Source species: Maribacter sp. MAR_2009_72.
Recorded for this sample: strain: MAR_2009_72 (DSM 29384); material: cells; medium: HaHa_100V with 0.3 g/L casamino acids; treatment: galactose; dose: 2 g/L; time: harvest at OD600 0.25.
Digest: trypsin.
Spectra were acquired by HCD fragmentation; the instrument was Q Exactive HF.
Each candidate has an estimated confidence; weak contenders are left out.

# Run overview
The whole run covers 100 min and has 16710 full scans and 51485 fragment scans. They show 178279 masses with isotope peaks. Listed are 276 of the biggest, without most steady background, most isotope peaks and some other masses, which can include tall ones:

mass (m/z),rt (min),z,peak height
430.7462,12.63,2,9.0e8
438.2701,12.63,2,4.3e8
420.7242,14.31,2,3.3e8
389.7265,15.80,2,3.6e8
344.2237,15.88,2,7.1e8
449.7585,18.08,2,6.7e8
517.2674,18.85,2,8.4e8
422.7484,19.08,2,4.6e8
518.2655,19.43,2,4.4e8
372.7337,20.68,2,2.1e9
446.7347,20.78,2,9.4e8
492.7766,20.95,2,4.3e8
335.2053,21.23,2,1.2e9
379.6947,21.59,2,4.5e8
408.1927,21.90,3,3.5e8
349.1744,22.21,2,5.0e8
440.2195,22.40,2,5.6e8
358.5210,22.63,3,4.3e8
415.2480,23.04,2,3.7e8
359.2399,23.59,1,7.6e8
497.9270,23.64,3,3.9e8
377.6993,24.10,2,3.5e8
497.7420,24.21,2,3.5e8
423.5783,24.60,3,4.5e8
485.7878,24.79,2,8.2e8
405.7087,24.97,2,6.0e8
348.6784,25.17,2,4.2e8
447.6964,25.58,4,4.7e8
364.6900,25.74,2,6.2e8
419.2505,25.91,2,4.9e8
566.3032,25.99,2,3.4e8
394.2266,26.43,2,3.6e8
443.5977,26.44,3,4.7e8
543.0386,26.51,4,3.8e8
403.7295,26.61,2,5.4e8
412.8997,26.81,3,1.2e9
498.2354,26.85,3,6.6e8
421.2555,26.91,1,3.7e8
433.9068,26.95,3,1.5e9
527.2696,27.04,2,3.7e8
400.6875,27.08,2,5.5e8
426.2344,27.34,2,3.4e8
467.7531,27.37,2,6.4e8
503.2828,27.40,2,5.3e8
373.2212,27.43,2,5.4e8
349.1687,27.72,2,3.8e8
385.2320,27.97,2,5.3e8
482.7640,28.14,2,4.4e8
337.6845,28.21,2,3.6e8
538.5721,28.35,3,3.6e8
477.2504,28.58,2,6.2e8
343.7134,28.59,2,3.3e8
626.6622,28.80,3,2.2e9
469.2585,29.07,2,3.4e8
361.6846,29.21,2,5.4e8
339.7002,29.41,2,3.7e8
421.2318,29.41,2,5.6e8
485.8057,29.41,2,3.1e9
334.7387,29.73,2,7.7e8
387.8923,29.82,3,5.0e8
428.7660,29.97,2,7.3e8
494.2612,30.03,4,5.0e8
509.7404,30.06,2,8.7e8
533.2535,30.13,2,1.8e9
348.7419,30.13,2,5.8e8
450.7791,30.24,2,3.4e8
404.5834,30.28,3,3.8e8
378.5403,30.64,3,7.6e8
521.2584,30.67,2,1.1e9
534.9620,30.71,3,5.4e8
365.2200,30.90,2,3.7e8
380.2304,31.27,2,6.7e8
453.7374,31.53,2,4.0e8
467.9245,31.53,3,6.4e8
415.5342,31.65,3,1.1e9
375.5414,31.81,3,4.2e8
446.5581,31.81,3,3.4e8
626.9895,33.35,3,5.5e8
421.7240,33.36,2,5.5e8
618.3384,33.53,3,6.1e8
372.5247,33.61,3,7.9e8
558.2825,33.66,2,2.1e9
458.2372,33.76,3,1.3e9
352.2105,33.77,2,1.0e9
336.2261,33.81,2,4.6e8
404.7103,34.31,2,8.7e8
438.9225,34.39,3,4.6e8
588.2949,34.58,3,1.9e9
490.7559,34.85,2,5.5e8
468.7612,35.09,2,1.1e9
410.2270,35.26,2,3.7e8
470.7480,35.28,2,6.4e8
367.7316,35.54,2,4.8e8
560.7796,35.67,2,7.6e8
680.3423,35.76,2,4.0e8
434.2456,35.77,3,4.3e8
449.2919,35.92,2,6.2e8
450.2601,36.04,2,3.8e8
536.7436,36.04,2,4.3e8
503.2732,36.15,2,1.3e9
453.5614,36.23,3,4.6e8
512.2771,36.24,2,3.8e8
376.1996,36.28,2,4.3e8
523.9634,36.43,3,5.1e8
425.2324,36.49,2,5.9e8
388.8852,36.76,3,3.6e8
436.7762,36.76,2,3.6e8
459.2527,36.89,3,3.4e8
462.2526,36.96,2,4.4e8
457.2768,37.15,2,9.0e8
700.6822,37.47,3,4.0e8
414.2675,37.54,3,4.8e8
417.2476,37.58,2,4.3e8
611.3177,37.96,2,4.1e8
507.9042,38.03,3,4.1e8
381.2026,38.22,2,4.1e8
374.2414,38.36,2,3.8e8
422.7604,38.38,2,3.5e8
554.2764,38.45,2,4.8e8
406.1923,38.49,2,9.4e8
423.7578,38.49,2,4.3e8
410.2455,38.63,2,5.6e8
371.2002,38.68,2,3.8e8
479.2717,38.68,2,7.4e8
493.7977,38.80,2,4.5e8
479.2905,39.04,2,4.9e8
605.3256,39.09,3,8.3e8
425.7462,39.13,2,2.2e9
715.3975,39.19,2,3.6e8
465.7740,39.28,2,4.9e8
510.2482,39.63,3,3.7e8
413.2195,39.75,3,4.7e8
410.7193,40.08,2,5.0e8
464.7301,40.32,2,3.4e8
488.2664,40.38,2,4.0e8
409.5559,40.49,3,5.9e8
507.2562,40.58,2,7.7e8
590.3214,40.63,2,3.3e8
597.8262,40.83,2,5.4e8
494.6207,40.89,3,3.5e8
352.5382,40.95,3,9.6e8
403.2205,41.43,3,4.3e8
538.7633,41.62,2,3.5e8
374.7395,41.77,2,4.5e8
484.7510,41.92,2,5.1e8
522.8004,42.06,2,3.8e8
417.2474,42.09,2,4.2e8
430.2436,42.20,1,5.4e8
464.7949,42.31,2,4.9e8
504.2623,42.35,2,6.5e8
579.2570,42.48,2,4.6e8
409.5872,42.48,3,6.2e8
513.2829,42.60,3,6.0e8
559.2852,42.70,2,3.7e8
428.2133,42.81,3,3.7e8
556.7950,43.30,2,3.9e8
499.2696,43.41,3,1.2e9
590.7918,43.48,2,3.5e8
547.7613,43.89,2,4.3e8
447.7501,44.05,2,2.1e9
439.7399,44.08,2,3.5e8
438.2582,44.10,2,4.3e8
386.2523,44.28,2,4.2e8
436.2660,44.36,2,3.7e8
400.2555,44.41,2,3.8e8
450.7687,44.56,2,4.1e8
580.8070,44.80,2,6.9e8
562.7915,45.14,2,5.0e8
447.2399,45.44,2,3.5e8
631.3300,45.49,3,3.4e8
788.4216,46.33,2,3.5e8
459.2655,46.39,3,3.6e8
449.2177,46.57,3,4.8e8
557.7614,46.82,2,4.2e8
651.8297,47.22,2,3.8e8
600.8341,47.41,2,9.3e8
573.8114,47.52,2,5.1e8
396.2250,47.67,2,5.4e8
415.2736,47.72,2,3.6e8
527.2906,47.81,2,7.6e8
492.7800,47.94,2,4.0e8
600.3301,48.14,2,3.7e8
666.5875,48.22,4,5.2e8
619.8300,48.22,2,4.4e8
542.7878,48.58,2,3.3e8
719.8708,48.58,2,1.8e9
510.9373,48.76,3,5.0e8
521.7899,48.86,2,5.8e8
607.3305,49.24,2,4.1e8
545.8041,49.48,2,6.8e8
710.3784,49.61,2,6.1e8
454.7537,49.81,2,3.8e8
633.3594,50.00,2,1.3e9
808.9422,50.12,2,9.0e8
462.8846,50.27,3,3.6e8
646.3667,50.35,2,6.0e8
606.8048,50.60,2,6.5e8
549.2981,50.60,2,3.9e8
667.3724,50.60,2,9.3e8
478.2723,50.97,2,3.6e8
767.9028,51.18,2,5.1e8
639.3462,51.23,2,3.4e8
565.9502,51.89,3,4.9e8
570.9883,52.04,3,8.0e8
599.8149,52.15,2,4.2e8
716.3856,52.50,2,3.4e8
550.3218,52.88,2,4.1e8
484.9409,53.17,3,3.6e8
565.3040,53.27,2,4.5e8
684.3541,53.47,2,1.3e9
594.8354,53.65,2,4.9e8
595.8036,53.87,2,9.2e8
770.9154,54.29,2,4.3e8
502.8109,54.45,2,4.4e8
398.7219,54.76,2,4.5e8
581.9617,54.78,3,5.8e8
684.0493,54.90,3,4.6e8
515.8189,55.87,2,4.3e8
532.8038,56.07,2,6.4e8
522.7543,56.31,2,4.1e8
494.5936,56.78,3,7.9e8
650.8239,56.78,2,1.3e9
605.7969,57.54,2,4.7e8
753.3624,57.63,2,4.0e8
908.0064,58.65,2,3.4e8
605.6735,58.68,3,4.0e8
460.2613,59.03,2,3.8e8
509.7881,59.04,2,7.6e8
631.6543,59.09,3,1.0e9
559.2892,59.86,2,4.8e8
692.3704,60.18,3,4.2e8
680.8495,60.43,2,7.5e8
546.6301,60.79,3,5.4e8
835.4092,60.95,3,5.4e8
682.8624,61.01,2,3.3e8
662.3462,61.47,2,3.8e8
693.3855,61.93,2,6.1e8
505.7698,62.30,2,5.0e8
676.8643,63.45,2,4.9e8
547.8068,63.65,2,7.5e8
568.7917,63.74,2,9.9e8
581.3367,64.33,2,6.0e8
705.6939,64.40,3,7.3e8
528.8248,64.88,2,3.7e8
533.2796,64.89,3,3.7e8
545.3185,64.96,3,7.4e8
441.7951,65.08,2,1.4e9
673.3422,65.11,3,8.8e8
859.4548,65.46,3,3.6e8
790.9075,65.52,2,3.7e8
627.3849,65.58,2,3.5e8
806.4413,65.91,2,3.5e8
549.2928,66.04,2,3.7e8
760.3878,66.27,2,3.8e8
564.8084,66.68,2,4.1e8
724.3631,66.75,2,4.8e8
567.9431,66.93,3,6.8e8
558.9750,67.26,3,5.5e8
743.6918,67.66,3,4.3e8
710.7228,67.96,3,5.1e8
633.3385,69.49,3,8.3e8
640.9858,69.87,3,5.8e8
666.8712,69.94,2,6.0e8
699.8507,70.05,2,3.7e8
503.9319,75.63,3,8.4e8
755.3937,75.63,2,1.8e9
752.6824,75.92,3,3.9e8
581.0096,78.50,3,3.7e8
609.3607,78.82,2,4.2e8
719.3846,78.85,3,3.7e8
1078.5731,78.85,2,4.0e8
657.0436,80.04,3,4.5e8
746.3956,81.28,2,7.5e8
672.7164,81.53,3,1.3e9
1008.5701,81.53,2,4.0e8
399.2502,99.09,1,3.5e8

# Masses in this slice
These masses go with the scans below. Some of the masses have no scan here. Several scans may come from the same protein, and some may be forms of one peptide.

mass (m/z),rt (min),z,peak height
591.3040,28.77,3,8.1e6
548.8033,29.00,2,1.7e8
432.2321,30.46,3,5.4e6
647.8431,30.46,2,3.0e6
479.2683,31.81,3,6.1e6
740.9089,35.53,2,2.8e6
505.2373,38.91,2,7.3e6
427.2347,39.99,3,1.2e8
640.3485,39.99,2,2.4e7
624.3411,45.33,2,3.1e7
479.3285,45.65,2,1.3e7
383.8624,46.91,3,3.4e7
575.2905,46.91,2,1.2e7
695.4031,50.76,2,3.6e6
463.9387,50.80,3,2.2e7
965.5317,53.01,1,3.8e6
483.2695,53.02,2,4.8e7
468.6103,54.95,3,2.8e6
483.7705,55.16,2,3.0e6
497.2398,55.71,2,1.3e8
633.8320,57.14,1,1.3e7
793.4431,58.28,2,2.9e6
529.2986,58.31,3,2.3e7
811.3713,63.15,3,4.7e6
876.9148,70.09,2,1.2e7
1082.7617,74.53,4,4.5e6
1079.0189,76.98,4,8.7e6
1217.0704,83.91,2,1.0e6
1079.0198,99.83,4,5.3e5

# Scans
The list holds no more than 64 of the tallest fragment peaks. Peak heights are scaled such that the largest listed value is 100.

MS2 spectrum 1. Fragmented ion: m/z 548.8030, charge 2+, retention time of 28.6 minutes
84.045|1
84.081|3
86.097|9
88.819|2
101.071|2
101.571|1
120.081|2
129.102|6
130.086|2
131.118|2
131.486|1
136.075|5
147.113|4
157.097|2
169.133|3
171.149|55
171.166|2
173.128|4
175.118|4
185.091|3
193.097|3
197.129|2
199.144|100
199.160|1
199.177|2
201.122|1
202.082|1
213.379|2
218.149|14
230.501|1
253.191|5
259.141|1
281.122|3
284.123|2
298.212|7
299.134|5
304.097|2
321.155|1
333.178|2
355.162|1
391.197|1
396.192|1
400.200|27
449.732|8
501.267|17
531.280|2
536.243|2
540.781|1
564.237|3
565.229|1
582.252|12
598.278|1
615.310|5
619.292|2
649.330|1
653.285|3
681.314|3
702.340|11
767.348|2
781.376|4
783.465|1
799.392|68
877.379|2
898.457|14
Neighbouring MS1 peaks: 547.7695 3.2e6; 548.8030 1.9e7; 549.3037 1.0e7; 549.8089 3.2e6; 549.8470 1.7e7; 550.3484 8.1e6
Marked peaks: 147.11 is y1 +K, 218.15 is y2 +A, 333.18 is y3 +D, 501.27 is y5 +PA, 615.31 is y6 +N, 702.34 is y7 +S, 799.39 is y8 +P, 400.20 is y8^2+, 898.46 is y9 +V, 449.73 is y9^2+, 199.14 is b2 +VV, 298.21 is b3 +V, 129.10 is y1-H2O, 130.09 is y1-NH3, 201.12 is y2-NH3, 598.28 is y6-NH3, 781.38 is y8-H2O, 391.20 is y8-H2O^2+, 171.15 is a2, 157.10 is internal-PS-CO, 169.13 is internal-VP-CO, 185.09 is internal-PS, 197.13 is internal-VP, 202.08 is internal-SN, 281.12 is internal-PSN-H2O, 284.12 is internal-PAD, 299.13 is internal-PSN, 355.16 is internal-PADA, 582.25 is internal-PSNPAD, 84.08 is K-NH3 immonium
Likeliest peptide: VVVPSNPADAK [very high]

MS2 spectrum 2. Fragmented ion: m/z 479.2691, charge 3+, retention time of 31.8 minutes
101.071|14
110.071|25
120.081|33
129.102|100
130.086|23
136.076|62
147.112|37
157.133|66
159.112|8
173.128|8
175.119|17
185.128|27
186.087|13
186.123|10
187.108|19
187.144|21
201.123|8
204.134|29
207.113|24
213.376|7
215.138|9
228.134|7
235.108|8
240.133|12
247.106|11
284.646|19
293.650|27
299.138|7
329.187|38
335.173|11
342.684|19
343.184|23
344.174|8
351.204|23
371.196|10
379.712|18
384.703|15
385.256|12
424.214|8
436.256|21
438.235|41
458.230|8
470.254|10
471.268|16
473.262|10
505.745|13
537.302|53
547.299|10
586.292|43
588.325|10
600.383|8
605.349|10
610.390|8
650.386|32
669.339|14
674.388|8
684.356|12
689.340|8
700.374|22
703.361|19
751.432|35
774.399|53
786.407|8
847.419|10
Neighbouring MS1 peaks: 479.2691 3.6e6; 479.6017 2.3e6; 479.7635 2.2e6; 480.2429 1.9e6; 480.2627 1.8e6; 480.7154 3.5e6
Marked peaks: 147.11 is y1 +K, 204.13 is y2 +G, 351.20 is y3 +F, 438.24 is y4 +S, 537.30 is y5 +V, 650.39 is y6 +I, 751.43 is y7 +T, 471.27 is b4, 586.29 is b5 +D, 293.65 is b5^2+, 343.18 is b6^2+ +V, 786.41 is b7 +T, 129.10 is y1-H2O, 130.09 is y1-NH3, 186.12 is y2-H2O, 187.11 is y2-NH3, 284.65 is b5-H2O^2+, 384.70 is b7-H2O^2+, 473.26 is p-H2O^3+, 120.08 is F immonium
Likeliest peptide: REGKDVTIVSFGK [very high]

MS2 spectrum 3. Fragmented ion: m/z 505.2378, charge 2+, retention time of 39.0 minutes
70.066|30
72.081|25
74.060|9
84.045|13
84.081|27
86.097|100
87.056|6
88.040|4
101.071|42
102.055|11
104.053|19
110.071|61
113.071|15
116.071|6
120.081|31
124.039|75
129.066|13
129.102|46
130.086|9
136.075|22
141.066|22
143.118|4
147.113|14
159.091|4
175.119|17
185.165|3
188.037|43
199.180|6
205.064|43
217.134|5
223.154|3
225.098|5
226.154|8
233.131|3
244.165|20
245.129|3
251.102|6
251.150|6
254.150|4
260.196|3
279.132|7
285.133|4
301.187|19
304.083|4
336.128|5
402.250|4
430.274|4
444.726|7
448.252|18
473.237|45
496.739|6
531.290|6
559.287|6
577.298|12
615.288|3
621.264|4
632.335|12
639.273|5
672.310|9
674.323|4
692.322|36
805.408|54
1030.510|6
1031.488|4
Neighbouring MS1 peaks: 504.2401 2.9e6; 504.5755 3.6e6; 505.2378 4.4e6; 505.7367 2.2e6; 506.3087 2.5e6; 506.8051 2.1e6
Marked peaks: 147.11 is y1 +K, 244.17 is y2 +P, 301.19 is y3 +G, 448.25 is y4 +F, 577.30 is y5 +E, 692.32 is y6 +D, 805.41 is y7 +L, 205.06 is b2 +GM[Oxidation], 129.10 is y1-H2O, 130.09 is y1-NH3, 226.15 is y2-H2O, 559.29 is y5-H2O, 141.07 is b2-CH4SO, 254.15 is b3-CH4SO, 473.24 is p-CH4SO^2+, 70.07 is P immonium, 84.05 is E-H2O immonium, 84.08 is K-NH3 immonium, 86.10 is L/I immonium, 88.04 is D immonium, 102.06 is E immonium, 104.05 is M immonium, 120.08 is F immonium
Likeliest peptide: GM[Oxidation]LDEFGPK [very high]

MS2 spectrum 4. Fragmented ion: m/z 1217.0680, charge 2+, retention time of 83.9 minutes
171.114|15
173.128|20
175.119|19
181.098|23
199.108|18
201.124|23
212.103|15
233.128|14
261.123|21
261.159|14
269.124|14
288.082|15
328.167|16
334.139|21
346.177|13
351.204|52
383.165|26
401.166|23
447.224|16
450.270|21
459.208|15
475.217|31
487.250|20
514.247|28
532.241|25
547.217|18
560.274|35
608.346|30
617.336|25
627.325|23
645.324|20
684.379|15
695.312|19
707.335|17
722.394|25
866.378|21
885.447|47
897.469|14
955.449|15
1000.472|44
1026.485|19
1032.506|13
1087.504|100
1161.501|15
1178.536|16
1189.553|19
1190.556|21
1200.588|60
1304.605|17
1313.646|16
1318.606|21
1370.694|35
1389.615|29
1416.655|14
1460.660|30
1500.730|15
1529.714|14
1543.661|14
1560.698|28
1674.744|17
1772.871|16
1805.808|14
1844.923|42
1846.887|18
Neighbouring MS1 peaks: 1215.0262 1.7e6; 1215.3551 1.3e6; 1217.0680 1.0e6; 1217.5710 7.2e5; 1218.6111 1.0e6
Marked peaks: 175.12 is y1 +R, 955.45 is y8, 1026.49 is y9 +A, 1189.55 is y10 +Y, 1318.61 is y11 +E, 1389.62 is y12 +A, 695.31 is y12^2+, 1460.66 is y13 +A, 1674.74 is y15 +DV, 1805.81 is y16 +M, 288.08 is b3 +DGD, 401.17 is b4 +L, 514.25 is b5 +I, 627.33 is b6 +L, 487.25 is y4-NH3, 1190.56 is y10 13C
Likeliest peptide: DGDLILMDVAAEYANYSSDLTR at M+1 [very high]

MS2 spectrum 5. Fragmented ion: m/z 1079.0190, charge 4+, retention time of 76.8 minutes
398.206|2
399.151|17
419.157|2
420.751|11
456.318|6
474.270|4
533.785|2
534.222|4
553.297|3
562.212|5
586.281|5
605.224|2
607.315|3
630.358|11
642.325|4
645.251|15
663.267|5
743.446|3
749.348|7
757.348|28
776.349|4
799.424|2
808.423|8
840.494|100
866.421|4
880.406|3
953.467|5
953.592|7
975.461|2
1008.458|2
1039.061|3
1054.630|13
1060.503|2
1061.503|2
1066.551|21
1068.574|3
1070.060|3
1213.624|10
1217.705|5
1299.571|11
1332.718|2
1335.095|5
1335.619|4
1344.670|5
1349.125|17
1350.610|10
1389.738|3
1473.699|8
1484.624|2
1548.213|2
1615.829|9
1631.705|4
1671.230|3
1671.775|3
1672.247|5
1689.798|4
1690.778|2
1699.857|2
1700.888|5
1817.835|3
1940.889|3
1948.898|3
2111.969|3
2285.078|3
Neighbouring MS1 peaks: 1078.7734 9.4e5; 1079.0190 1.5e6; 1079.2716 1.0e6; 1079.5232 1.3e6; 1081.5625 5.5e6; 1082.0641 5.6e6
Marked peaks: 474.27 is y4, 630.36 is y6 +GV, 743.45 is y7 +L, 840.49 is y8 +P, 420.75 is y8^2+, 953.59 is y9 +I, 1054.63 is y10 +T, 1217.71 is y11 +Y, 1332.72 is y12 +D, 1389.74 is y13 +G, 1615.83 is y15 +PE, 808.42 is y15^2+, 642.33 is b6, 757.35 is b7 +D, 953.47 is b9 +PV, 1066.55 is b10 +I, 533.79 is b10^2+, 1213.62 is b11 +F, 607.32 is b11^2+, 1344.67 is b12 +M, 1473.70 is b13 +E, 1689.80 is b15 +SE, 1817.84 is b16 +Q, 1948.90 is b17 +M, 2111.97 is b18 +Y, 1299.57 is b23^2+, 1349.13 is b24^2+ +V, 1548.21 is b28^2+, 799.42 is y15-H2O^2+, 1671.78 is b15-H2O, 1671.23 is b30-H2O^2+, 399.15 is internal-PEGD, 553.30 is internal-PLGVAD, 562.21 is internal-PEGDY, 663.27 is internal-PEGDYT
Likeliest peptide: AAIRDDDPVIFMESEQMYGDKGEVPEGDYTIPLGVADIR at M+1 [very high]

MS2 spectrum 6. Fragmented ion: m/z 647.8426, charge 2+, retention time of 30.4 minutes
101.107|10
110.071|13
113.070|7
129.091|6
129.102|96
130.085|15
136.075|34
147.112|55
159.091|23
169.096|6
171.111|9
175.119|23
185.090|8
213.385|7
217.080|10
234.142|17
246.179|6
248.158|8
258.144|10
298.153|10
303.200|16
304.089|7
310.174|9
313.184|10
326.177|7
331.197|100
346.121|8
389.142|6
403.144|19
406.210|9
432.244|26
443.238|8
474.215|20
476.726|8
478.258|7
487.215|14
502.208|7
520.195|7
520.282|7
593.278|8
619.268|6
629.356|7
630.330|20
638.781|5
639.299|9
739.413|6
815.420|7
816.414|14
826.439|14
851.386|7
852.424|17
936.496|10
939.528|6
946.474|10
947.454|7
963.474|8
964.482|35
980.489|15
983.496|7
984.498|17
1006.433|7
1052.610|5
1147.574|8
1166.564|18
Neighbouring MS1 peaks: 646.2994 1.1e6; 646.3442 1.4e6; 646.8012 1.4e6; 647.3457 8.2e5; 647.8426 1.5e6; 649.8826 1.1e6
Marked peaks: 147.11 is y1 +K, 234.14 is y2 +S, 331.20 is y3 +P, 852.42 is y8, 980.49 is y9 +Q, 1166.56 is y10 +W, 443.24 is b3 +KWQ, 851.39 is b7, 964.48 is b8 +I, 129.10 is y1-H2O, 130.09 is y1-NH3, 313.18 is y3-H2O, 963.47 is y9-NH3, 298.15 is b2-NH3, 946.47 is b8-H2O, 947.45 is b8-NH3, 101.11 is a1, 136.08 is Y immonium, 159.09 is W immonium
Likeliest peptide: KWQSTYGIPSK [very high]

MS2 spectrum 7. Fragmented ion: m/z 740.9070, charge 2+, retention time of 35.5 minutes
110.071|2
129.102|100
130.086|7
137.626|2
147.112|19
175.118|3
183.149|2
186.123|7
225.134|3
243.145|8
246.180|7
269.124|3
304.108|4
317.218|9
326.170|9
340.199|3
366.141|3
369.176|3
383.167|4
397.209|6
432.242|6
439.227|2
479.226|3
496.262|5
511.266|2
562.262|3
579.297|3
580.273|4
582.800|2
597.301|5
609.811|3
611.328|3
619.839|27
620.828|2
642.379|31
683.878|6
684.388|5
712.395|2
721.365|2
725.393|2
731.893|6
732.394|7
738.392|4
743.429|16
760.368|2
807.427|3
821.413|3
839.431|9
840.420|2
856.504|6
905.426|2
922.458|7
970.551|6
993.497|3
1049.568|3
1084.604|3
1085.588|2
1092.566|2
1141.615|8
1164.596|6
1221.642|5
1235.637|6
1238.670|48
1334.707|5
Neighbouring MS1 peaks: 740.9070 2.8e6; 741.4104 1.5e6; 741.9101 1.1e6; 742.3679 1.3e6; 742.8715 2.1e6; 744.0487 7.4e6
Marked peaks: 147.11 is y1 +K, 246.18 is y2 +V, 317.22 is y3 +A, 432.24 is y4 +D, 642.38 is y6 +PI, 743.43 is y7 +T, 856.50 is y8 +L, 970.55 is y9 +N, 1084.60 is y10 +N, 1141.62 is y11 +G, 1238.67 is y12 +P, 619.84 is y12^2+, 683.88 is y13^2+ +K, 712.40 is y14^2+ +G, 243.15 is b3 +GGK, 340.20 is b4 +P, 511.27 is b6 +GN, 738.39 is b8 +NL, 839.43 is b9 +T, 1049.57 is b11 +PI, 1164.60 is b12 +D, 582.80 is b12^2+, 1235.64 is b13 +A, 1334.71 is b14 +V, 129.10 is y1-H2O, 130.09 is y1-NH3, 1221.64 is y12-NH3, 611.33 is y12-NH3^2+, 225.13 is b3-H2O, 721.37 is b8-NH3, 821.41 is b9-H2O, 609.81 is b13-NH3^2+, 731.89 is p-H2O^2+, 732.39 is p-NH3^2+, 186.12 is internal-GK, 269.12 is internal-PGN, 326.17 is internal-PID, 383.17 is internal-PGNN, 397.21 is internal-PIDA, 597.30 is internal-PGNNLT
Likeliest peptide: GGKPGNNLTPIDAVK [very high]

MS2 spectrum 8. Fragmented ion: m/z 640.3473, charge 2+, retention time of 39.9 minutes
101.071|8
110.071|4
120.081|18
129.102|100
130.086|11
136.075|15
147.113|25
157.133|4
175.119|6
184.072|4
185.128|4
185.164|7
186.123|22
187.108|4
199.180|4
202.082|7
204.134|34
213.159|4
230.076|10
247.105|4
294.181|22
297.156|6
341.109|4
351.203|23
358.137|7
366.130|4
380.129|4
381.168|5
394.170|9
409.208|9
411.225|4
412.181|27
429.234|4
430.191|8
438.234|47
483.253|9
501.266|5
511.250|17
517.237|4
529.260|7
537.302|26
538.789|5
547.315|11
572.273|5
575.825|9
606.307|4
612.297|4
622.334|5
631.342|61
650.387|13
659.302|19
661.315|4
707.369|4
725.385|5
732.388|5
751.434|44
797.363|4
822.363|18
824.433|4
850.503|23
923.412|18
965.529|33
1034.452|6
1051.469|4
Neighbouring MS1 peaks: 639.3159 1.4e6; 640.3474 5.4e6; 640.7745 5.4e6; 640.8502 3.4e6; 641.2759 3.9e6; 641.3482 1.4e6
Relative to scan 2, the neutral mass is about 156.11 Da lighter. Shared peaks include scan 2's y1, y2, y3, y4, y5, y6 and y7. Shifted by that mass: scan 2's b5 to 430.19 (b4 here).
Marked peaks: 147.11 is y1 +K, 204.13 is y2 +G, 351.20 is y3 +F, 438.23 is y4 +S, 537.30 is y5 +V, 650.39 is y6 +I, 751.43 is y7 +T, 850.50 is y8 +V, 965.53 is y9 +D, 547.32 is y10^2+ +K, 575.83 is y11^2+ +G, 430.19 is b4, 529.26 is b5 +V, 538.79 is b10^2+, 129.10 is y1-H2O, 130.09 is y1-NH3, 186.12 is y2-H2O, 187.11 is y2-NH3, 297.16 is b3-H2O, 412.18 is b4-H2O, 511.25 is b5-H2O, 612.30 is b6-H2O, 725.39 is b7-H2O, 501.27 is a5, 631.34 is p-H2O^2+, 185.16 is internal-IV-CO, 213.16 is internal-IV, 429.23 is internal-DVTI, 120.08 is F immonium
Likeliest peptide: EGKDVTIVSFGK [very high]
Apparently also in the isolation window: NDQTYSYDFK (2+), giving 230.08 is b2, 294.18 is y2, 358.14 is b3, 409.21 is y3, 572.27 is y4, 659.30 is y5, 822.36 is y6, 923.41 is y7, 1051.47 is y8

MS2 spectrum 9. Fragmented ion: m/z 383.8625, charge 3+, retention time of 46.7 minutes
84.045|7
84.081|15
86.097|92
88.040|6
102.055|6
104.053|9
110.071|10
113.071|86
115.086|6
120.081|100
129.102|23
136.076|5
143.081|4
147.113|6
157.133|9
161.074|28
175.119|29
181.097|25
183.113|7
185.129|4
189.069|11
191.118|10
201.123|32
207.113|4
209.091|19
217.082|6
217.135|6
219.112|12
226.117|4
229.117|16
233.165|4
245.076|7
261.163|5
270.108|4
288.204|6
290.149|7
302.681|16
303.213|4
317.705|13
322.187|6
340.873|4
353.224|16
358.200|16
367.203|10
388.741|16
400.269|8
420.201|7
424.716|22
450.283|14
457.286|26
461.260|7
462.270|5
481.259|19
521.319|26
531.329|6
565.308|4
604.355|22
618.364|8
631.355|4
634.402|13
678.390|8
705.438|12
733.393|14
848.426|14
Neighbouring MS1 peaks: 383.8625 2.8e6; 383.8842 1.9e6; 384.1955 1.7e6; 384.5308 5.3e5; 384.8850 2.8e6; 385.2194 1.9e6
Marked peaks: 175.12 is y1 +R, 303.21 is y2 +K, 400.27 is y3 +P, 457.29 is y4 +G, 604.36 is y5 +F, 302.68 is y5^2+, 733.39 is y6 +E, 367.20 is y6^2+, 848.43 is y7 +D, 424.72 is y7^2+, 481.26 is y8^2+ +L, 189.07 is b2 +GM, 358.20 is y6-H2O^2+, 161.07 is a2, 201.12 is internal-LD-CO, 217.08 is internal-DE-CO, 229.12 is internal-LD, 245.08 is internal-DE, 84.05 is E-H2O immonium, 84.08 is K-NH3 immonium, 86.10 is L/I immonium, 88.04 is D immonium, 102.06 is E immonium, 104.05 is M immonium, 120.08 is F immonium
Likeliest peptide: GMLDEFGPKR [very high]

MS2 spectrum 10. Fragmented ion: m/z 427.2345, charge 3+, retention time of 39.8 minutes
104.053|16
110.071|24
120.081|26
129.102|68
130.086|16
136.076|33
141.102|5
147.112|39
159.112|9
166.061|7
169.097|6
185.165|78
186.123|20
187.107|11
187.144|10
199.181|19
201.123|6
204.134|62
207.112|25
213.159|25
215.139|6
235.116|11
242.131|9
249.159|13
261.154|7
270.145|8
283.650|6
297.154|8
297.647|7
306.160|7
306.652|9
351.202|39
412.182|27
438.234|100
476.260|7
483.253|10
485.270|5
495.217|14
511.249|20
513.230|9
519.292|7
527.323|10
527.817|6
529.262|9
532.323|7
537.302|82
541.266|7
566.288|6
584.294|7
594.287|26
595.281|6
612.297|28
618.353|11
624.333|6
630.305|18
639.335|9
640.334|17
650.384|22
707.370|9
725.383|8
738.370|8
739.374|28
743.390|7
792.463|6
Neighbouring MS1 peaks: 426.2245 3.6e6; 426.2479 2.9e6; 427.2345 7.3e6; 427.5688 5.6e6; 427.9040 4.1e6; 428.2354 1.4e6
Same neutral mass as scan 8, at another charge and at about the same time. Shared peaks include that scan's b5, y1, y2, y3, y4, y5 and y6.
Marked peaks: 147.11 is y1 +K, 204.13 is y2 +G, 351.20 is y3 +F, 438.23 is y4 +S, 537.30 is y5 +V, 650.38 is y6 +I, 529.26 is b5, 630.31 is b6 +T, 743.39 is b7 +I, 129.10 is y1-H2O, 130.09 is y1-NH3, 186.12 is y2-H2O, 187.11 is y2-NH3, 519.29 is y5-H2O, 297.15 is b3-H2O, 412.18 is b4-H2O, 511.25 is b5-H2O, 612.30 is b6-H2O, 306.65 is b6-H2O^2+, 725.38 is b7-H2O, 185.17 is internal-IV-CO, 187.14 is internal-TI-CO, 201.12 is internal-VT, 213.16 is internal-IV, 215.14 is internal-TI, 120.08 is F immonium
Likeliest peptide: EGKDVTIVSFGK [very high]

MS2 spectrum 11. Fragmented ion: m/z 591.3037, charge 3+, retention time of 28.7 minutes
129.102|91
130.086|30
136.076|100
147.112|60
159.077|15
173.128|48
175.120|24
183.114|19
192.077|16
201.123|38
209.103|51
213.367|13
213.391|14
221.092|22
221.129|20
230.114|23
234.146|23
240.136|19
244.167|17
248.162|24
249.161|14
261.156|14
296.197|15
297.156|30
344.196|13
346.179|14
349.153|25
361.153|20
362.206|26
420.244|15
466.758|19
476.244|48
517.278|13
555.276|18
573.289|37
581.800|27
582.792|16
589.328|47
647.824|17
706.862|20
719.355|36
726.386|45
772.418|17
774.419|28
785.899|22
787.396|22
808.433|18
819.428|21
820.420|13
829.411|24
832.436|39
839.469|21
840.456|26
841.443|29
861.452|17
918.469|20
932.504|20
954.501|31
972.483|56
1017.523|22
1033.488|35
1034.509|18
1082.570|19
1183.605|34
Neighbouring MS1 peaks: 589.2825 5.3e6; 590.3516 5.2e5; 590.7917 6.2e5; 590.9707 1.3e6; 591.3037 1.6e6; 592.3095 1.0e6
Marked peaks: 147.11 is y1 +K, 261.16 is y3 +GG, 362.21 is y4 +T, 476.24 is y5 +N, 589.33 is y6 +I, 726.39 is y7 +H, 839.47 is y8 +I, 420.24 is y8^2+, 954.50 is y9 +D, 1082.57 is y10 +Q, 1183.61 is y11 +T, 706.86 is y13^2+ +TQ, 785.90 is y15^2+ +GT, 829.41 is y16^2+ +S, 201.12 is b2 +LS, 129.10 is y1-H2O, 130.09 is y1-NH3, 344.20 is y4-H2O, 230.11 is y5-NH3^2+, 647.82 is y12-NH3^2+, 820.42 is y16-H2O^2+, 183.11 is b2-H2O, 240.14 is b3-H2O, 582.79 is b11-H2O^2+, 173.13 is a2
Likeliest peptide: LSGTTQTQDIHINTGGK at M+1 [very high]

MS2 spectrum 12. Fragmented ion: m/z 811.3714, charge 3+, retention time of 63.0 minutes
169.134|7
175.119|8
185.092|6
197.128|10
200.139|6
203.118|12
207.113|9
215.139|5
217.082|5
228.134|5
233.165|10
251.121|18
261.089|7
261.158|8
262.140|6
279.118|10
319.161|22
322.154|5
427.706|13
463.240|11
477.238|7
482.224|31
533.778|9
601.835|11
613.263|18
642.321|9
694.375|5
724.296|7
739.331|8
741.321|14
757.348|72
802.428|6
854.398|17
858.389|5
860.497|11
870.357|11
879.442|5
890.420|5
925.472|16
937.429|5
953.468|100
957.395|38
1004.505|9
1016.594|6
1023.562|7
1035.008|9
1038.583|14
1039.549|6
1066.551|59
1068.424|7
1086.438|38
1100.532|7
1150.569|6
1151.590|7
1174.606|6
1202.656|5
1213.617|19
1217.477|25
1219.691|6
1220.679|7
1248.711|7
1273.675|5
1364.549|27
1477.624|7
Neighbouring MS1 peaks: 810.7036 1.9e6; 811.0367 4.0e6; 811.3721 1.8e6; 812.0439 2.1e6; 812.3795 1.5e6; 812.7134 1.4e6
Marked peaks: 262.14 is y2 +DK, 319.16 is y3 +G, 482.22 is y4 +Y, 613.26 is y5 +M, 741.32 is y6 +Q, 870.36 is y7 +E, 957.40 is y8 +S, 1086.44 is y9 +E, 1217.48 is y10 +M, 1364.55 is y11 +F, 1477.62 is y12 +I, 642.32 is b6, 757.35 is b7 +D, 854.40 is b8 +P, 427.71 is b8^2+, 953.47 is b9 +V, 477.24 is b9^2+, 1066.55 is b10 +I, 533.78 is b10^2+, 1213.62 is b11 +F, 724.30 is y6-NH3, 1068.42 is y9-H2O, 925.47 is a9, 169.13 is internal-PV-CO, 197.13 is internal-PV, 217.08 is internal-ES, 233.17 is internal-IF-CO, 251.12 is internal-FM-CO, 261.09 is internal-ME, 261.16 is internal-IF, 279.12 is internal-FM
Likeliest peptide: AAIRDDDPVIFMESEQMYGDK at M+2 [very high]

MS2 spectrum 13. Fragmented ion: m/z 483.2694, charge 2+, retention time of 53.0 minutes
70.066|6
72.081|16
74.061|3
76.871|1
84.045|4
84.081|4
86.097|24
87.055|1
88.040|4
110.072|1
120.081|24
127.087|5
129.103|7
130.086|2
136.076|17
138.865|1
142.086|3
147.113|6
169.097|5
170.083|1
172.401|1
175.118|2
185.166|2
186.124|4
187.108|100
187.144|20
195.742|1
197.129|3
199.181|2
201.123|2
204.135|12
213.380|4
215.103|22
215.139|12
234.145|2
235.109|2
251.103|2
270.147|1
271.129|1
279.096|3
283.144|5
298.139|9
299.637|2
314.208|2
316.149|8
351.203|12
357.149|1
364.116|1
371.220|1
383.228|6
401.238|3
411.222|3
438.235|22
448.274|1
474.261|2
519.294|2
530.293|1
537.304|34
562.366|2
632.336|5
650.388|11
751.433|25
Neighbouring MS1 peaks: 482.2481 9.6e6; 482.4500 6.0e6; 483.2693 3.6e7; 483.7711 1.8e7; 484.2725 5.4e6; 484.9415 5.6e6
Compared with scan 8, this peptide measures about 314.16 Da lighter. The peaks in common include scan 8's y1, y2, y3, y4, y5, y6 and y7. Shifted by that mass: that scan's b5 to 215.10 (b2 here).
Marked peaks: 147.11 is y1 +K, 204.14 is y2 +G, 351.20 is y3 +F, 438.24 is y4 +S, 537.30 is y5 +V, 650.39 is y6 +I, 751.43 is y7 +T, 215.10 is b2 +DV, 316.15 is b3 +T, 129.10 is y1-H2O, 130.09 is y1-NH3, 186.12 is y2-H2O, 519.29 is y5-H2O, 298.14 is b3-H2O, 411.22 is b4-H2O, 88.04 is a1, 187.11 is a2, 474.26 is p-H2O^2+, 187.14 is internal-TI-CO, 197.13 is internal-TI-H2O, 201.12 is internal-VT, 215.14 is internal-TI, 235.11 is internal-SF, 314.21 is internal-VTI, 401.24 is internal-TIVS, 72.08 is V immonium, 74.06 is T immonium, 84.08 is K-NH3 immonium, 86.10 is L/I immonium, 120.08 is F immonium
Likeliest peptide: DVTIVSFGK [very high]

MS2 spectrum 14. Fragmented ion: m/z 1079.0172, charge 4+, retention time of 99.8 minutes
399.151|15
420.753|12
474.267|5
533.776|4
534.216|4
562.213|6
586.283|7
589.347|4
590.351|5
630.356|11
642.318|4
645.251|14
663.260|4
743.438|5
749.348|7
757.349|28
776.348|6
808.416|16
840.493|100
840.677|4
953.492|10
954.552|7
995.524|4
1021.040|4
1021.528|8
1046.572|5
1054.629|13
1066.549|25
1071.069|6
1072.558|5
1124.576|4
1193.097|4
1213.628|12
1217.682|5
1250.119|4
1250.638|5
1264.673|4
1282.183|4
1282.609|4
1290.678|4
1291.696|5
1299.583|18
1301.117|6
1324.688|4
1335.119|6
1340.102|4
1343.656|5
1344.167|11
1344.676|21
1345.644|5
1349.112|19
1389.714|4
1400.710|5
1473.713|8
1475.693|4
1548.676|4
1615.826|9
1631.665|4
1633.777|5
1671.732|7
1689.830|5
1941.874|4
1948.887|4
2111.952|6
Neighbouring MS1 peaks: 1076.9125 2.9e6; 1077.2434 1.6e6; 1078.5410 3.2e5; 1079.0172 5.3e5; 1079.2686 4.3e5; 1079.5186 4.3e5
Marked peaks: 474.27 is y4, 630.36 is y6 +GV, 743.44 is y7 +L, 840.49 is y8 +P, 420.75 is y8^2+, 1054.63 is y10 +TI, 1217.68 is y11 +Y, 1389.71 is y13 +GD, 1615.83 is y15 +PE, 808.42 is y15^2+, 1072.56 is y20^2+, 642.32 is b6, 757.35 is b7 +D, 1066.55 is b10 +PVI, 533.78 is b10^2+, 1213.63 is b11 +F, 1344.68 is b12 +M, 1473.71 is b13 +E, 1948.89 is b17, 2111.95 is b18 +Y, 1299.58 is b23^2+, 1349.11 is b24^2+ +V, 1475.69 is y27-H2O^2+, 1941.87 is y35-H2O^2+, 1340.10 is b24-H2O^2+, 1671.73 is b30-NH3^2+, 399.15 is internal-PEGD, 562.21 is internal-PEGDY, 663.26 is internal-PEGDYT
Likeliest peptide: AAIRDDDPVIFMESEQMYGDKGEVPEGDYTIPLGVADIR at M+1 [high]

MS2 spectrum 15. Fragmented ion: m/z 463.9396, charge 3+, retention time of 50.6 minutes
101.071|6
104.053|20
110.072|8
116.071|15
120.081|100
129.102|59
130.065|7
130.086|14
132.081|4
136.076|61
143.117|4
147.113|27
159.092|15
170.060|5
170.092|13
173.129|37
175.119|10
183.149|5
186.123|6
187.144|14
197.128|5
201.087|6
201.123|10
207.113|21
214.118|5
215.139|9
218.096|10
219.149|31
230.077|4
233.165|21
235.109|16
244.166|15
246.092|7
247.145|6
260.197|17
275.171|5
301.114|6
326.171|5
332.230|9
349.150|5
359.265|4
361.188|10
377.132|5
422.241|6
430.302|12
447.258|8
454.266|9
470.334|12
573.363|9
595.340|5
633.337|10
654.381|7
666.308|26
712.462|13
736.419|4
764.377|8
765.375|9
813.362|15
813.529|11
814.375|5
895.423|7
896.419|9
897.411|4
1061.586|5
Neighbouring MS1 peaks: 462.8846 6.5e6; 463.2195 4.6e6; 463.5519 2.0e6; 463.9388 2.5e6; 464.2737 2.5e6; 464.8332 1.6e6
Marked peaks: 147.11 is y1 +K, 260.20 is y2 +L, 187.14 is y3^2+ +I, 573.36 is y5 +EA, 736.42 is y6 +Y, 1061.59 is y9 +PLD, 595.34 is y10^2+ +K, 201.12 is b2 +TV, 654.38 is b6, 129.10 is y1-H2O, 130.09 is y1-NH3, 173.13 is a2, 326.17 is internal-PLD, 454.27 is internal-KPLD, 136.08 is Y immonium
Likeliest peptide: TVKPLDYEAILK [very high]
Apparently also in the isolation window: FVNMMMWDGKK (3+), giving 247.15 is b2, 332.23 is y3, 361.19 is b3, 447.26 is y4, 633.34 is y5, 764.38 is y6

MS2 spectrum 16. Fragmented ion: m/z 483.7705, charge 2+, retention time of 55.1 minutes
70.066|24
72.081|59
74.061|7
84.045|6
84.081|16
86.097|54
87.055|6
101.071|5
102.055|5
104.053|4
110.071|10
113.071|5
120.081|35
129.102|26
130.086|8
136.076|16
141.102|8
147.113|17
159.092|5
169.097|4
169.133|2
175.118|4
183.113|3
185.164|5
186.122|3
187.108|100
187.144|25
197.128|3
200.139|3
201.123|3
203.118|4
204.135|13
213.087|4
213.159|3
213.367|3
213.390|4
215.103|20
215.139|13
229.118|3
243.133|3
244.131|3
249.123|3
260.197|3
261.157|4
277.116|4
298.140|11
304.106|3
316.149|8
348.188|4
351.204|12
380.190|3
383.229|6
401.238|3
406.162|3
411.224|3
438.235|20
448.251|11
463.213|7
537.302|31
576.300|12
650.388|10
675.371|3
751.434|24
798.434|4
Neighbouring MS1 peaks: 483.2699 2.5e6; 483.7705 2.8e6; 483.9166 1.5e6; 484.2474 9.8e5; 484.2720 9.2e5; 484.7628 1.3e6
Marked peaks: 147.11 is y1 +K, 204.14 is y2 +G, 351.20 is y3 +F, 438.24 is y4 +S, 537.30 is y5 +V, 650.39 is y6 +I, 751.43 is y7 +T, 215.10 is b2 +DV, 316.15 is b3 +T, 129.10 is y1-H2O, 130.09 is y1-NH3, 186.12 is y2-H2O, 298.14 is b3-H2O, 411.22 is b4-H2O, 187.11 is a2, 183.11 is internal-VT-H2O, 185.16 is internal-IV-CO, 187.14 is internal-TI-CO, 197.13 is internal-TI-H2O, 201.12 is internal-VT, 213.16 is internal-IV, 215.14 is internal-TI, 401.24 is internal-TIVS, 72.08 is V immonium, 74.06 is T immonium, 84.08 is K-NH3 immonium, 86.10 is L/I immonium, 120.08 is F immonium
Likeliest peptide: DVTIVSFGK at M+1 [very high]

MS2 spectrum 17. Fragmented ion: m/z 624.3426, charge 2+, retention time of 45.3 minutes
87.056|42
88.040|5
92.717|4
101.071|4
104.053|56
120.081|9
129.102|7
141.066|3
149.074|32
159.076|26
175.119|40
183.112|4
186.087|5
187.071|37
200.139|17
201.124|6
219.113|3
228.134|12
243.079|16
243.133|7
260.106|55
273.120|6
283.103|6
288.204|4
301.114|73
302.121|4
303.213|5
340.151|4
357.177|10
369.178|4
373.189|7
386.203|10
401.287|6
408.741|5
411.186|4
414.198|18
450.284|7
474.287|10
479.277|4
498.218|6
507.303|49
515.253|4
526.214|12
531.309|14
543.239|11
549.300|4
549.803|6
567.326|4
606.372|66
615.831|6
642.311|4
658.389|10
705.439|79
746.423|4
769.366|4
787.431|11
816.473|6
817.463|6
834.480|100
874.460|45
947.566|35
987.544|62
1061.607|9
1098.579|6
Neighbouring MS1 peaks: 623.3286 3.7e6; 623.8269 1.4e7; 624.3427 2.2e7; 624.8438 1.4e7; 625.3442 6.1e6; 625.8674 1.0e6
Marked peaks: 175.12 is y1 +R, 303.21 is y2 +K, 450.28 is y3 +F, 507.30 is y4 +G, 606.37 is y5 +V, 705.44 is y6 +V, 834.48 is y7 +E, 947.57 is y8 +L, 474.29 is y8^2+, 1061.61 is y9 +N, 531.31 is y9^2+, 187.07 is b2 +DA, 301.11 is b3 +N, 414.20 is b4 +L, 543.24 is b5 +E, 642.31 is b6 +V, 816.47 is y7-H2O, 817.46 is y7-NH3, 408.74 is y7-H2O^2+, 283.10 is b3-H2O, 526.21 is b5-NH3, 88.04 is a1, 159.08 is a2, 273.12 is a3, 386.20 is a4, 615.83 is p-NH3^2+, 186.09 is internal-AN, 200.14 is internal-NL-CO, 228.13 is internal-NL, 243.13 is internal-LE, 357.18 is internal-NLE, 87.06 is N immonium, 120.08 is F immonium
Likeliest peptide: DANLEVVGFKR [very high]

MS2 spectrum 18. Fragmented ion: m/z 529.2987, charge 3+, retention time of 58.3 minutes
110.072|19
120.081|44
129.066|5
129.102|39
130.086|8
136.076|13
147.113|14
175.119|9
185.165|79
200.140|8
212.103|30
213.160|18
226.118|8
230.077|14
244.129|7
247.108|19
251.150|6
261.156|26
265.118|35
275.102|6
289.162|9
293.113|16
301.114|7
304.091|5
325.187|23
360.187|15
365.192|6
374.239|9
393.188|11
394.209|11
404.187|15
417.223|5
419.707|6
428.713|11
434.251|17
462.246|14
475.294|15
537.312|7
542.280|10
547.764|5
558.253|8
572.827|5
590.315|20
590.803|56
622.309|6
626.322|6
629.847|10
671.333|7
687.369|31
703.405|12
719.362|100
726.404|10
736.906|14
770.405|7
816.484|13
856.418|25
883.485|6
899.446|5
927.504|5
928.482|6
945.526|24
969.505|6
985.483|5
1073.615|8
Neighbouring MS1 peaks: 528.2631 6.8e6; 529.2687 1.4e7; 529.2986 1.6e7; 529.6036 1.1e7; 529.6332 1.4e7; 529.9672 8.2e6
Marked peaks: 147.11 is y1 +K, 261.16 is y2 +N, 374.24 is y3 +L, 475.29 is y4 +T, 590.32 is y5 +D, 703.41 is y6 +L, 816.48 is y7 +L, 945.53 is y8 +E, 1073.62 is y9 +K, 537.31 is y9^2+, 572.83 is y10^2+ +A, 629.85 is y11^2+ +N, 687.37 is y12^2+ +D, 736.91 is y13^2+ +V, 213.16 is b2 +LV, 770.41 is b7, 883.49 is b8 +L, 129.10 is y1-H2O, 130.09 is y1-NH3, 244.13 is y2-NH3, 927.50 is y8-H2O, 185.17 is a2, 301.11 is internal-DNA
Likeliest peptide: LVDNAKELLDTLNK [very high]
Apparently also in the isolation window: EYIPNLHPFNWR (3+), giving 175.12 is y1, 293.11 is b2, 622.31 is y4, 719.36 is y5, 856.42 is y6, 969.51 is y7

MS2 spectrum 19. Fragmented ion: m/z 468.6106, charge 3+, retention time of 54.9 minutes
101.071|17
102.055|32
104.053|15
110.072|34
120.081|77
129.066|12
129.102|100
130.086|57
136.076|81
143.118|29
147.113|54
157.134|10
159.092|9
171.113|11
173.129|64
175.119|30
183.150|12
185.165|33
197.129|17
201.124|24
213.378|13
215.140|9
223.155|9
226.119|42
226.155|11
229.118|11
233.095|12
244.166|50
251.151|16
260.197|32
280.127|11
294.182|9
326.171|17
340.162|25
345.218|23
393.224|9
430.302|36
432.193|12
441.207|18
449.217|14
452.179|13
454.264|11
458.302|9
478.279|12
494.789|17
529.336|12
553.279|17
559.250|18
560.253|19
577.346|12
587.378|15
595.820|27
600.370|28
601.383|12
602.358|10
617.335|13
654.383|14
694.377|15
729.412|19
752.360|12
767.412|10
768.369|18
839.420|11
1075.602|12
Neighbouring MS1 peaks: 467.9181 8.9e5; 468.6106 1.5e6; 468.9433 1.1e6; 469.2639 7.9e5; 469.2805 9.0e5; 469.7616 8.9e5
Compared with scan 15, the neutral mass is about 14.01 Da heavier. Shared peaks include that scan's b2, b6, y1 and y2. Moved by the same mass, divided by the ion's charge: scan 15's y5 to 587.38, y9 to 1075.60, y10^2+ to 602.36.
Marked peaks: 147.11 is y1 +K, 260.20 is y2 +L, 587.38 is y5 +E[Methyl]AI, 1075.60 is y9, 602.36 is y10^2+ +K, 201.12 is b2 +TV, 654.38 is b6, 129.10 is y1-H2O, 130.09 is y1-NH3, 173.13 is a2, 326.17 is internal-PLD, 454.26 is internal-KPLD, 136.08 is Y immonium
Likeliest peptide: TVKPLDYE[Methyl]AILK [high]

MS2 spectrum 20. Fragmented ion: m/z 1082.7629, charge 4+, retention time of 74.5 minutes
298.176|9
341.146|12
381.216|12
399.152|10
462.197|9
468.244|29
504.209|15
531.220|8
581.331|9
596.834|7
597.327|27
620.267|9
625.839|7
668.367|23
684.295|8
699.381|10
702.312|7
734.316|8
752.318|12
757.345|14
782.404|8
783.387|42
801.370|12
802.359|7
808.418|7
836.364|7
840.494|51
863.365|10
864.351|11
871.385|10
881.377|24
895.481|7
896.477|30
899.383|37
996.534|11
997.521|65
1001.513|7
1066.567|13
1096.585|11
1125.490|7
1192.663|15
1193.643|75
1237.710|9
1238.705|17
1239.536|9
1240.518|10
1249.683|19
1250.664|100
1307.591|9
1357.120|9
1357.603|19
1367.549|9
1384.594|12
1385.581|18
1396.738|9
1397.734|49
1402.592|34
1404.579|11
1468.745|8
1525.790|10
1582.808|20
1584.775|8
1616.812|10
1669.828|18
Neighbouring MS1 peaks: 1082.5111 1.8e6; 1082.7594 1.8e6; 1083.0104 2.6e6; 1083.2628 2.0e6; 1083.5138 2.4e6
Marked peaks: 840.49 is y8, 808.42 is y15^2+, 757.35 is b7, 1066.57 is b10 +PVI, 1307.59 is b23^2+, 1357.12 is b24^2+ +V
Likeliest peptide: AAIRDDDPVIFM[Oxidation]ESEQMYGDKGEVPEGDYTIPLGVADIR [very low]; else AAIRDDDPVIFMESEQM[Oxidation]YGDKGEVPEGDYTIPLGVADIR [very low]

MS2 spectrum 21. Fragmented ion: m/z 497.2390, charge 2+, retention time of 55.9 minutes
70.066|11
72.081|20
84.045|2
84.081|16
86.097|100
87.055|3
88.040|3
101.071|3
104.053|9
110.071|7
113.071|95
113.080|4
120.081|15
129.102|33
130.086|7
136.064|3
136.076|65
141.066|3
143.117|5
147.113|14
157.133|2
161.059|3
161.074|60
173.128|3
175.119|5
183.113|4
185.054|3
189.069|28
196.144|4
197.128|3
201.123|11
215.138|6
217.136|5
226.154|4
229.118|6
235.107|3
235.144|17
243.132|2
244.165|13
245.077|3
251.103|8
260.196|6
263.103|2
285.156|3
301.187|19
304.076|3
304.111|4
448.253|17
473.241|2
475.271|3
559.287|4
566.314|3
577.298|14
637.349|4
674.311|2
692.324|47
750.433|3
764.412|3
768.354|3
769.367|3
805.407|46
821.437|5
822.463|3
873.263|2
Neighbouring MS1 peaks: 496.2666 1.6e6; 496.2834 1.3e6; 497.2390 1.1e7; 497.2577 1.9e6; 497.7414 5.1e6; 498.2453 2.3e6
Against scan 3, this peptide measures about 16.00 Da lighter. Shared peaks include that scan's y1, y2, y3, y4, y5, y6 and y7. Moved by the same mass: that scan's b2 to 189.07.
Marked peaks: 147.11 is y1 +K, 244.17 is y2 +P, 301.19 is y3 +G, 448.25 is y4 +F, 577.30 is y5 +E, 692.32 is y6 +D, 805.41 is y7 +L, 189.07 is b2 +GM, 129.10 is y1-H2O, 130.09 is y1-NH3, 226.15 is y2-H2O, 559.29 is y5-H2O, 674.31 is y6-H2O, 161.07 is a2, 201.12 is internal-LD-CO, 229.12 is internal-LD, 245.08 is internal-DE, 70.07 is P immonium, 84.05 is E-H2O immonium, 84.08 is K-NH3 immonium, 86.10 is L/I immonium, 88.04 is D immonium, 104.05 is M immonium, 120.08 is F immonium
Likeliest peptide: GMLDEFGPK [very high]

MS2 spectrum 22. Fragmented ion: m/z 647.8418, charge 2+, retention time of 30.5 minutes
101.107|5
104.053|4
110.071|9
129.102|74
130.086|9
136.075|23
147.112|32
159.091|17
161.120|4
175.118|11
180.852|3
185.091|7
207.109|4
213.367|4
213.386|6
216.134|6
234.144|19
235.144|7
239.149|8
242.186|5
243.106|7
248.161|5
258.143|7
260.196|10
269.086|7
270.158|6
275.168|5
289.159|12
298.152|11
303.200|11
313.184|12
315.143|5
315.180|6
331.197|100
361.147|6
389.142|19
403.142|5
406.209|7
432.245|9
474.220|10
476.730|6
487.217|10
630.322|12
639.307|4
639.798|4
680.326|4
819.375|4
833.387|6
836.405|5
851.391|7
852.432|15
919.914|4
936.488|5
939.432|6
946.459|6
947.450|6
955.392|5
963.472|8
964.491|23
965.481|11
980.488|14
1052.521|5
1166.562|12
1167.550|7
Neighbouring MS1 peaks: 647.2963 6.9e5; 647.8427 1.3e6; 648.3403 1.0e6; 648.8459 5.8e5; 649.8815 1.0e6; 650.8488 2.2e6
The same precursor as scan 6 and at about the same time. Shared peaks include that scan's b7, b8, y1, y2, y3, y8, y9 and y10.
Marked peaks: 147.11 is y1 +K, 234.14 is y2 +S, 331.20 is y3 +P, 852.43 is y8, 980.49 is y9 +Q, 1166.56 is y10 +W, 315.18 is b2 +KW, 851.39 is b7, 964.49 is b8 +I, 129.10 is y1-H2O, 130.09 is y1-NH3, 216.13 is y2-H2O, 313.18 is y3-H2O, 963.47 is y9-NH3, 298.15 is b2-NH3, 833.39 is b7-H2O, 946.46 is b8-H2O, 947.45 is b8-NH3, 101.11 is a1, 936.49 is a8, 185.09 is internal-PS, 315.14 is internal-WQ, 136.08 is Y immonium, 159.09 is W immonium
Likeliest peptide: KWQSTYGIPSK [very high]

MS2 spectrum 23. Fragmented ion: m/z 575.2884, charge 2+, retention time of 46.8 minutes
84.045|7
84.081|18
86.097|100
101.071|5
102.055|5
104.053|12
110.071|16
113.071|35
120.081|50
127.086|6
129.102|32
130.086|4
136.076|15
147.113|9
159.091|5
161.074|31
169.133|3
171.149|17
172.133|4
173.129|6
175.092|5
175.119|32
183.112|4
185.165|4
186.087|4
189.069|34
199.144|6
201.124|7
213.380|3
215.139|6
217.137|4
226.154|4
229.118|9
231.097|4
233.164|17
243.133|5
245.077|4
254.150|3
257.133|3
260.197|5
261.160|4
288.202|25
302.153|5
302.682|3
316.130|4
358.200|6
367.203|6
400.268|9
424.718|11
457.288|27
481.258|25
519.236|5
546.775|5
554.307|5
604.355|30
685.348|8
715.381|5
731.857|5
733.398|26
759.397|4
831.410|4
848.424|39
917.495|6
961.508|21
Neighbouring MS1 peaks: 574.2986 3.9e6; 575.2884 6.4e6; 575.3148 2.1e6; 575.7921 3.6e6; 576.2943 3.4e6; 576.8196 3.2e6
The same neutral mass as scan 9, in a different charge state and at about the same time. The peaks in common include that scan's y4, y5, y5^2+, y6, y6^2+, y7, y7^2+ and y8^2+.
Marked peaks: 175.12 is y1 +R, 400.27 is y3 +PK, 457.29 is y4 +G, 604.36 is y5 +F, 302.68 is y5^2+, 733.40 is y6 +E, 367.20 is y6^2+, 848.42 is y7 +D, 424.72 is y7^2+, 961.51 is y8 +L, 481.26 is y8^2+, 546.78 is y9^2+ +M, 189.07 is b2 +GM, 302.15 is b3 +L, 715.38 is y6-H2O, 358.20 is y6-H2O^2+, 161.07 is a2, 201.12 is internal-LD-CO, 226.15 is internal-PK, 229.12 is internal-LD, 245.08 is internal-DE, 84.05 is E-H2O immonium, 84.08 is K-NH3 immonium, 86.10 is L/I immonium, 102.06 is E immonium, 104.05 is M immonium, 120.08 is F immonium
Likeliest peptide: GMLDEFGPKR [very high]

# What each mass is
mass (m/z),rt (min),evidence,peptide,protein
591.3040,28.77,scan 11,LSGTTQTQDIHINTGGK at M+1,-
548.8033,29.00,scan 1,VVVPSNPADAK,Pyruvate dehydrogenase E1 component beta subunit (A0A1H4JLF1)
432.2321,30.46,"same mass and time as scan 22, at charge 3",KWQSTYGIPSK,-
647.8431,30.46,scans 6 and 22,KWQSTYGIPSK,-
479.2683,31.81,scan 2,REGKDVTIVSFGK,Pyruvate dehydrogenase E1 component beta subunit (A0A1H4JLF1)
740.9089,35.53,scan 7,GGKPGNNLTPIDAVK,-
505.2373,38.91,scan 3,GM[Oxidation]LDEFGPK,Pyruvate dehydrogenase E1 component beta subunit (A0A1H4JLF1)
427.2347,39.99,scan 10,EGKDVTIVSFGK,Pyruvate dehydrogenase E1 component beta subunit (A0A1H4JLF1)
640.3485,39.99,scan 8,EGKDVTIVSFGK,Pyruvate dehydrogenase E1 component beta subunit (A0A1H4JLF1)
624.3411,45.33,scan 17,DANLEVVGFKR,-
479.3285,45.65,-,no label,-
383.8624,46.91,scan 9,GMLDEFGPKR,Pyruvate dehydrogenase E1 component beta subunit (A0A1H4JLF1)
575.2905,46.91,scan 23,GMLDEFGPKR,Pyruvate dehydrogenase E1 component beta subunit (A0A1H4JLF1)
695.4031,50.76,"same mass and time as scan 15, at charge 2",TVKPLDYEAILK,Pyruvate dehydrogenase E1 component beta subunit (A0A1H4JLF1)
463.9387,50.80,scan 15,TVKPLDYEAILK,Pyruvate dehydrogenase E1 component beta subunit (A0A1H4JLF1)
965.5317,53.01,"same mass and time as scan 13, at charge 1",DVTIVSFGK,Pyruvate dehydrogenase E1 component beta subunit (A0A1H4JLF1)
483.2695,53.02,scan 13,DVTIVSFGK,Pyruvate dehydrogenase E1 component beta subunit (A0A1H4JLF1)
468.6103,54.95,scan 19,TVKPLDYE[Methyl]AILK,Pyruvate dehydrogenase E1 component beta subunit (A0A1H4JLF1)
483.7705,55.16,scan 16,DVTIVSFGK at M+1,Pyruvate dehydrogenase E1 component beta subunit (A0A1H4JLF1)
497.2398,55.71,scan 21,GMLDEFGPK,Pyruvate dehydrogenase E1 component beta subunit (A0A1H4JLF1)
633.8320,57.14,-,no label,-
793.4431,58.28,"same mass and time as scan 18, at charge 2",LVDNAKELLDTLNK,-
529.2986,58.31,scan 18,LVDNAKELLDTLNK,-
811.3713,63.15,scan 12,AAIRDDDPVIFMESEQMYGDK at M+2,Pyruvate dehydrogenase E1 component beta subunit (A0A1H4JLF1)
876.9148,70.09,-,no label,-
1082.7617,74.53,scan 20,AAIRDDDPVIFM[Oxidation]ESEQMYGDKGEVPEGDYTIPLGVADIR (only a guess),"Pyruvate dehydrogenase E1 component beta subunit (A0A1H4JLF1), if the peptide is right"
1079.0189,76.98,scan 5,AAIRDDDPVIFMESEQMYGDKGEVPEGDYTIPLGVADIR at M+1,Pyruvate dehydrogenase E1 component beta subunit (A0A1H4JLF1)
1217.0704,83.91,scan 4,DGDLILMDVAAEYANYSSDLTR at M+1,-
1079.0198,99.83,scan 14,AAIRDDDPVIFMESEQMYGDKGEVPEGDYTIPLGVADIR at M+1,Pyruvate dehydrogenase E1 component beta subunit (A0A1H4JLF1)

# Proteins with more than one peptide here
- Scans 1, 2, 3, 5, 8, 9, 10, 12, 13, 14, 15, 16, 19, 21 and 23: 9 peptides of Pyruvate dehydrogenase E1 component beta subunit (SAMN05192540_0425, A0A1H4JLF1, Maribacter dokdonensis). These scans cover residues 43-52, 145-155, 160-211 and 237-248 of its 325 residues. Scan 20 may belong here too.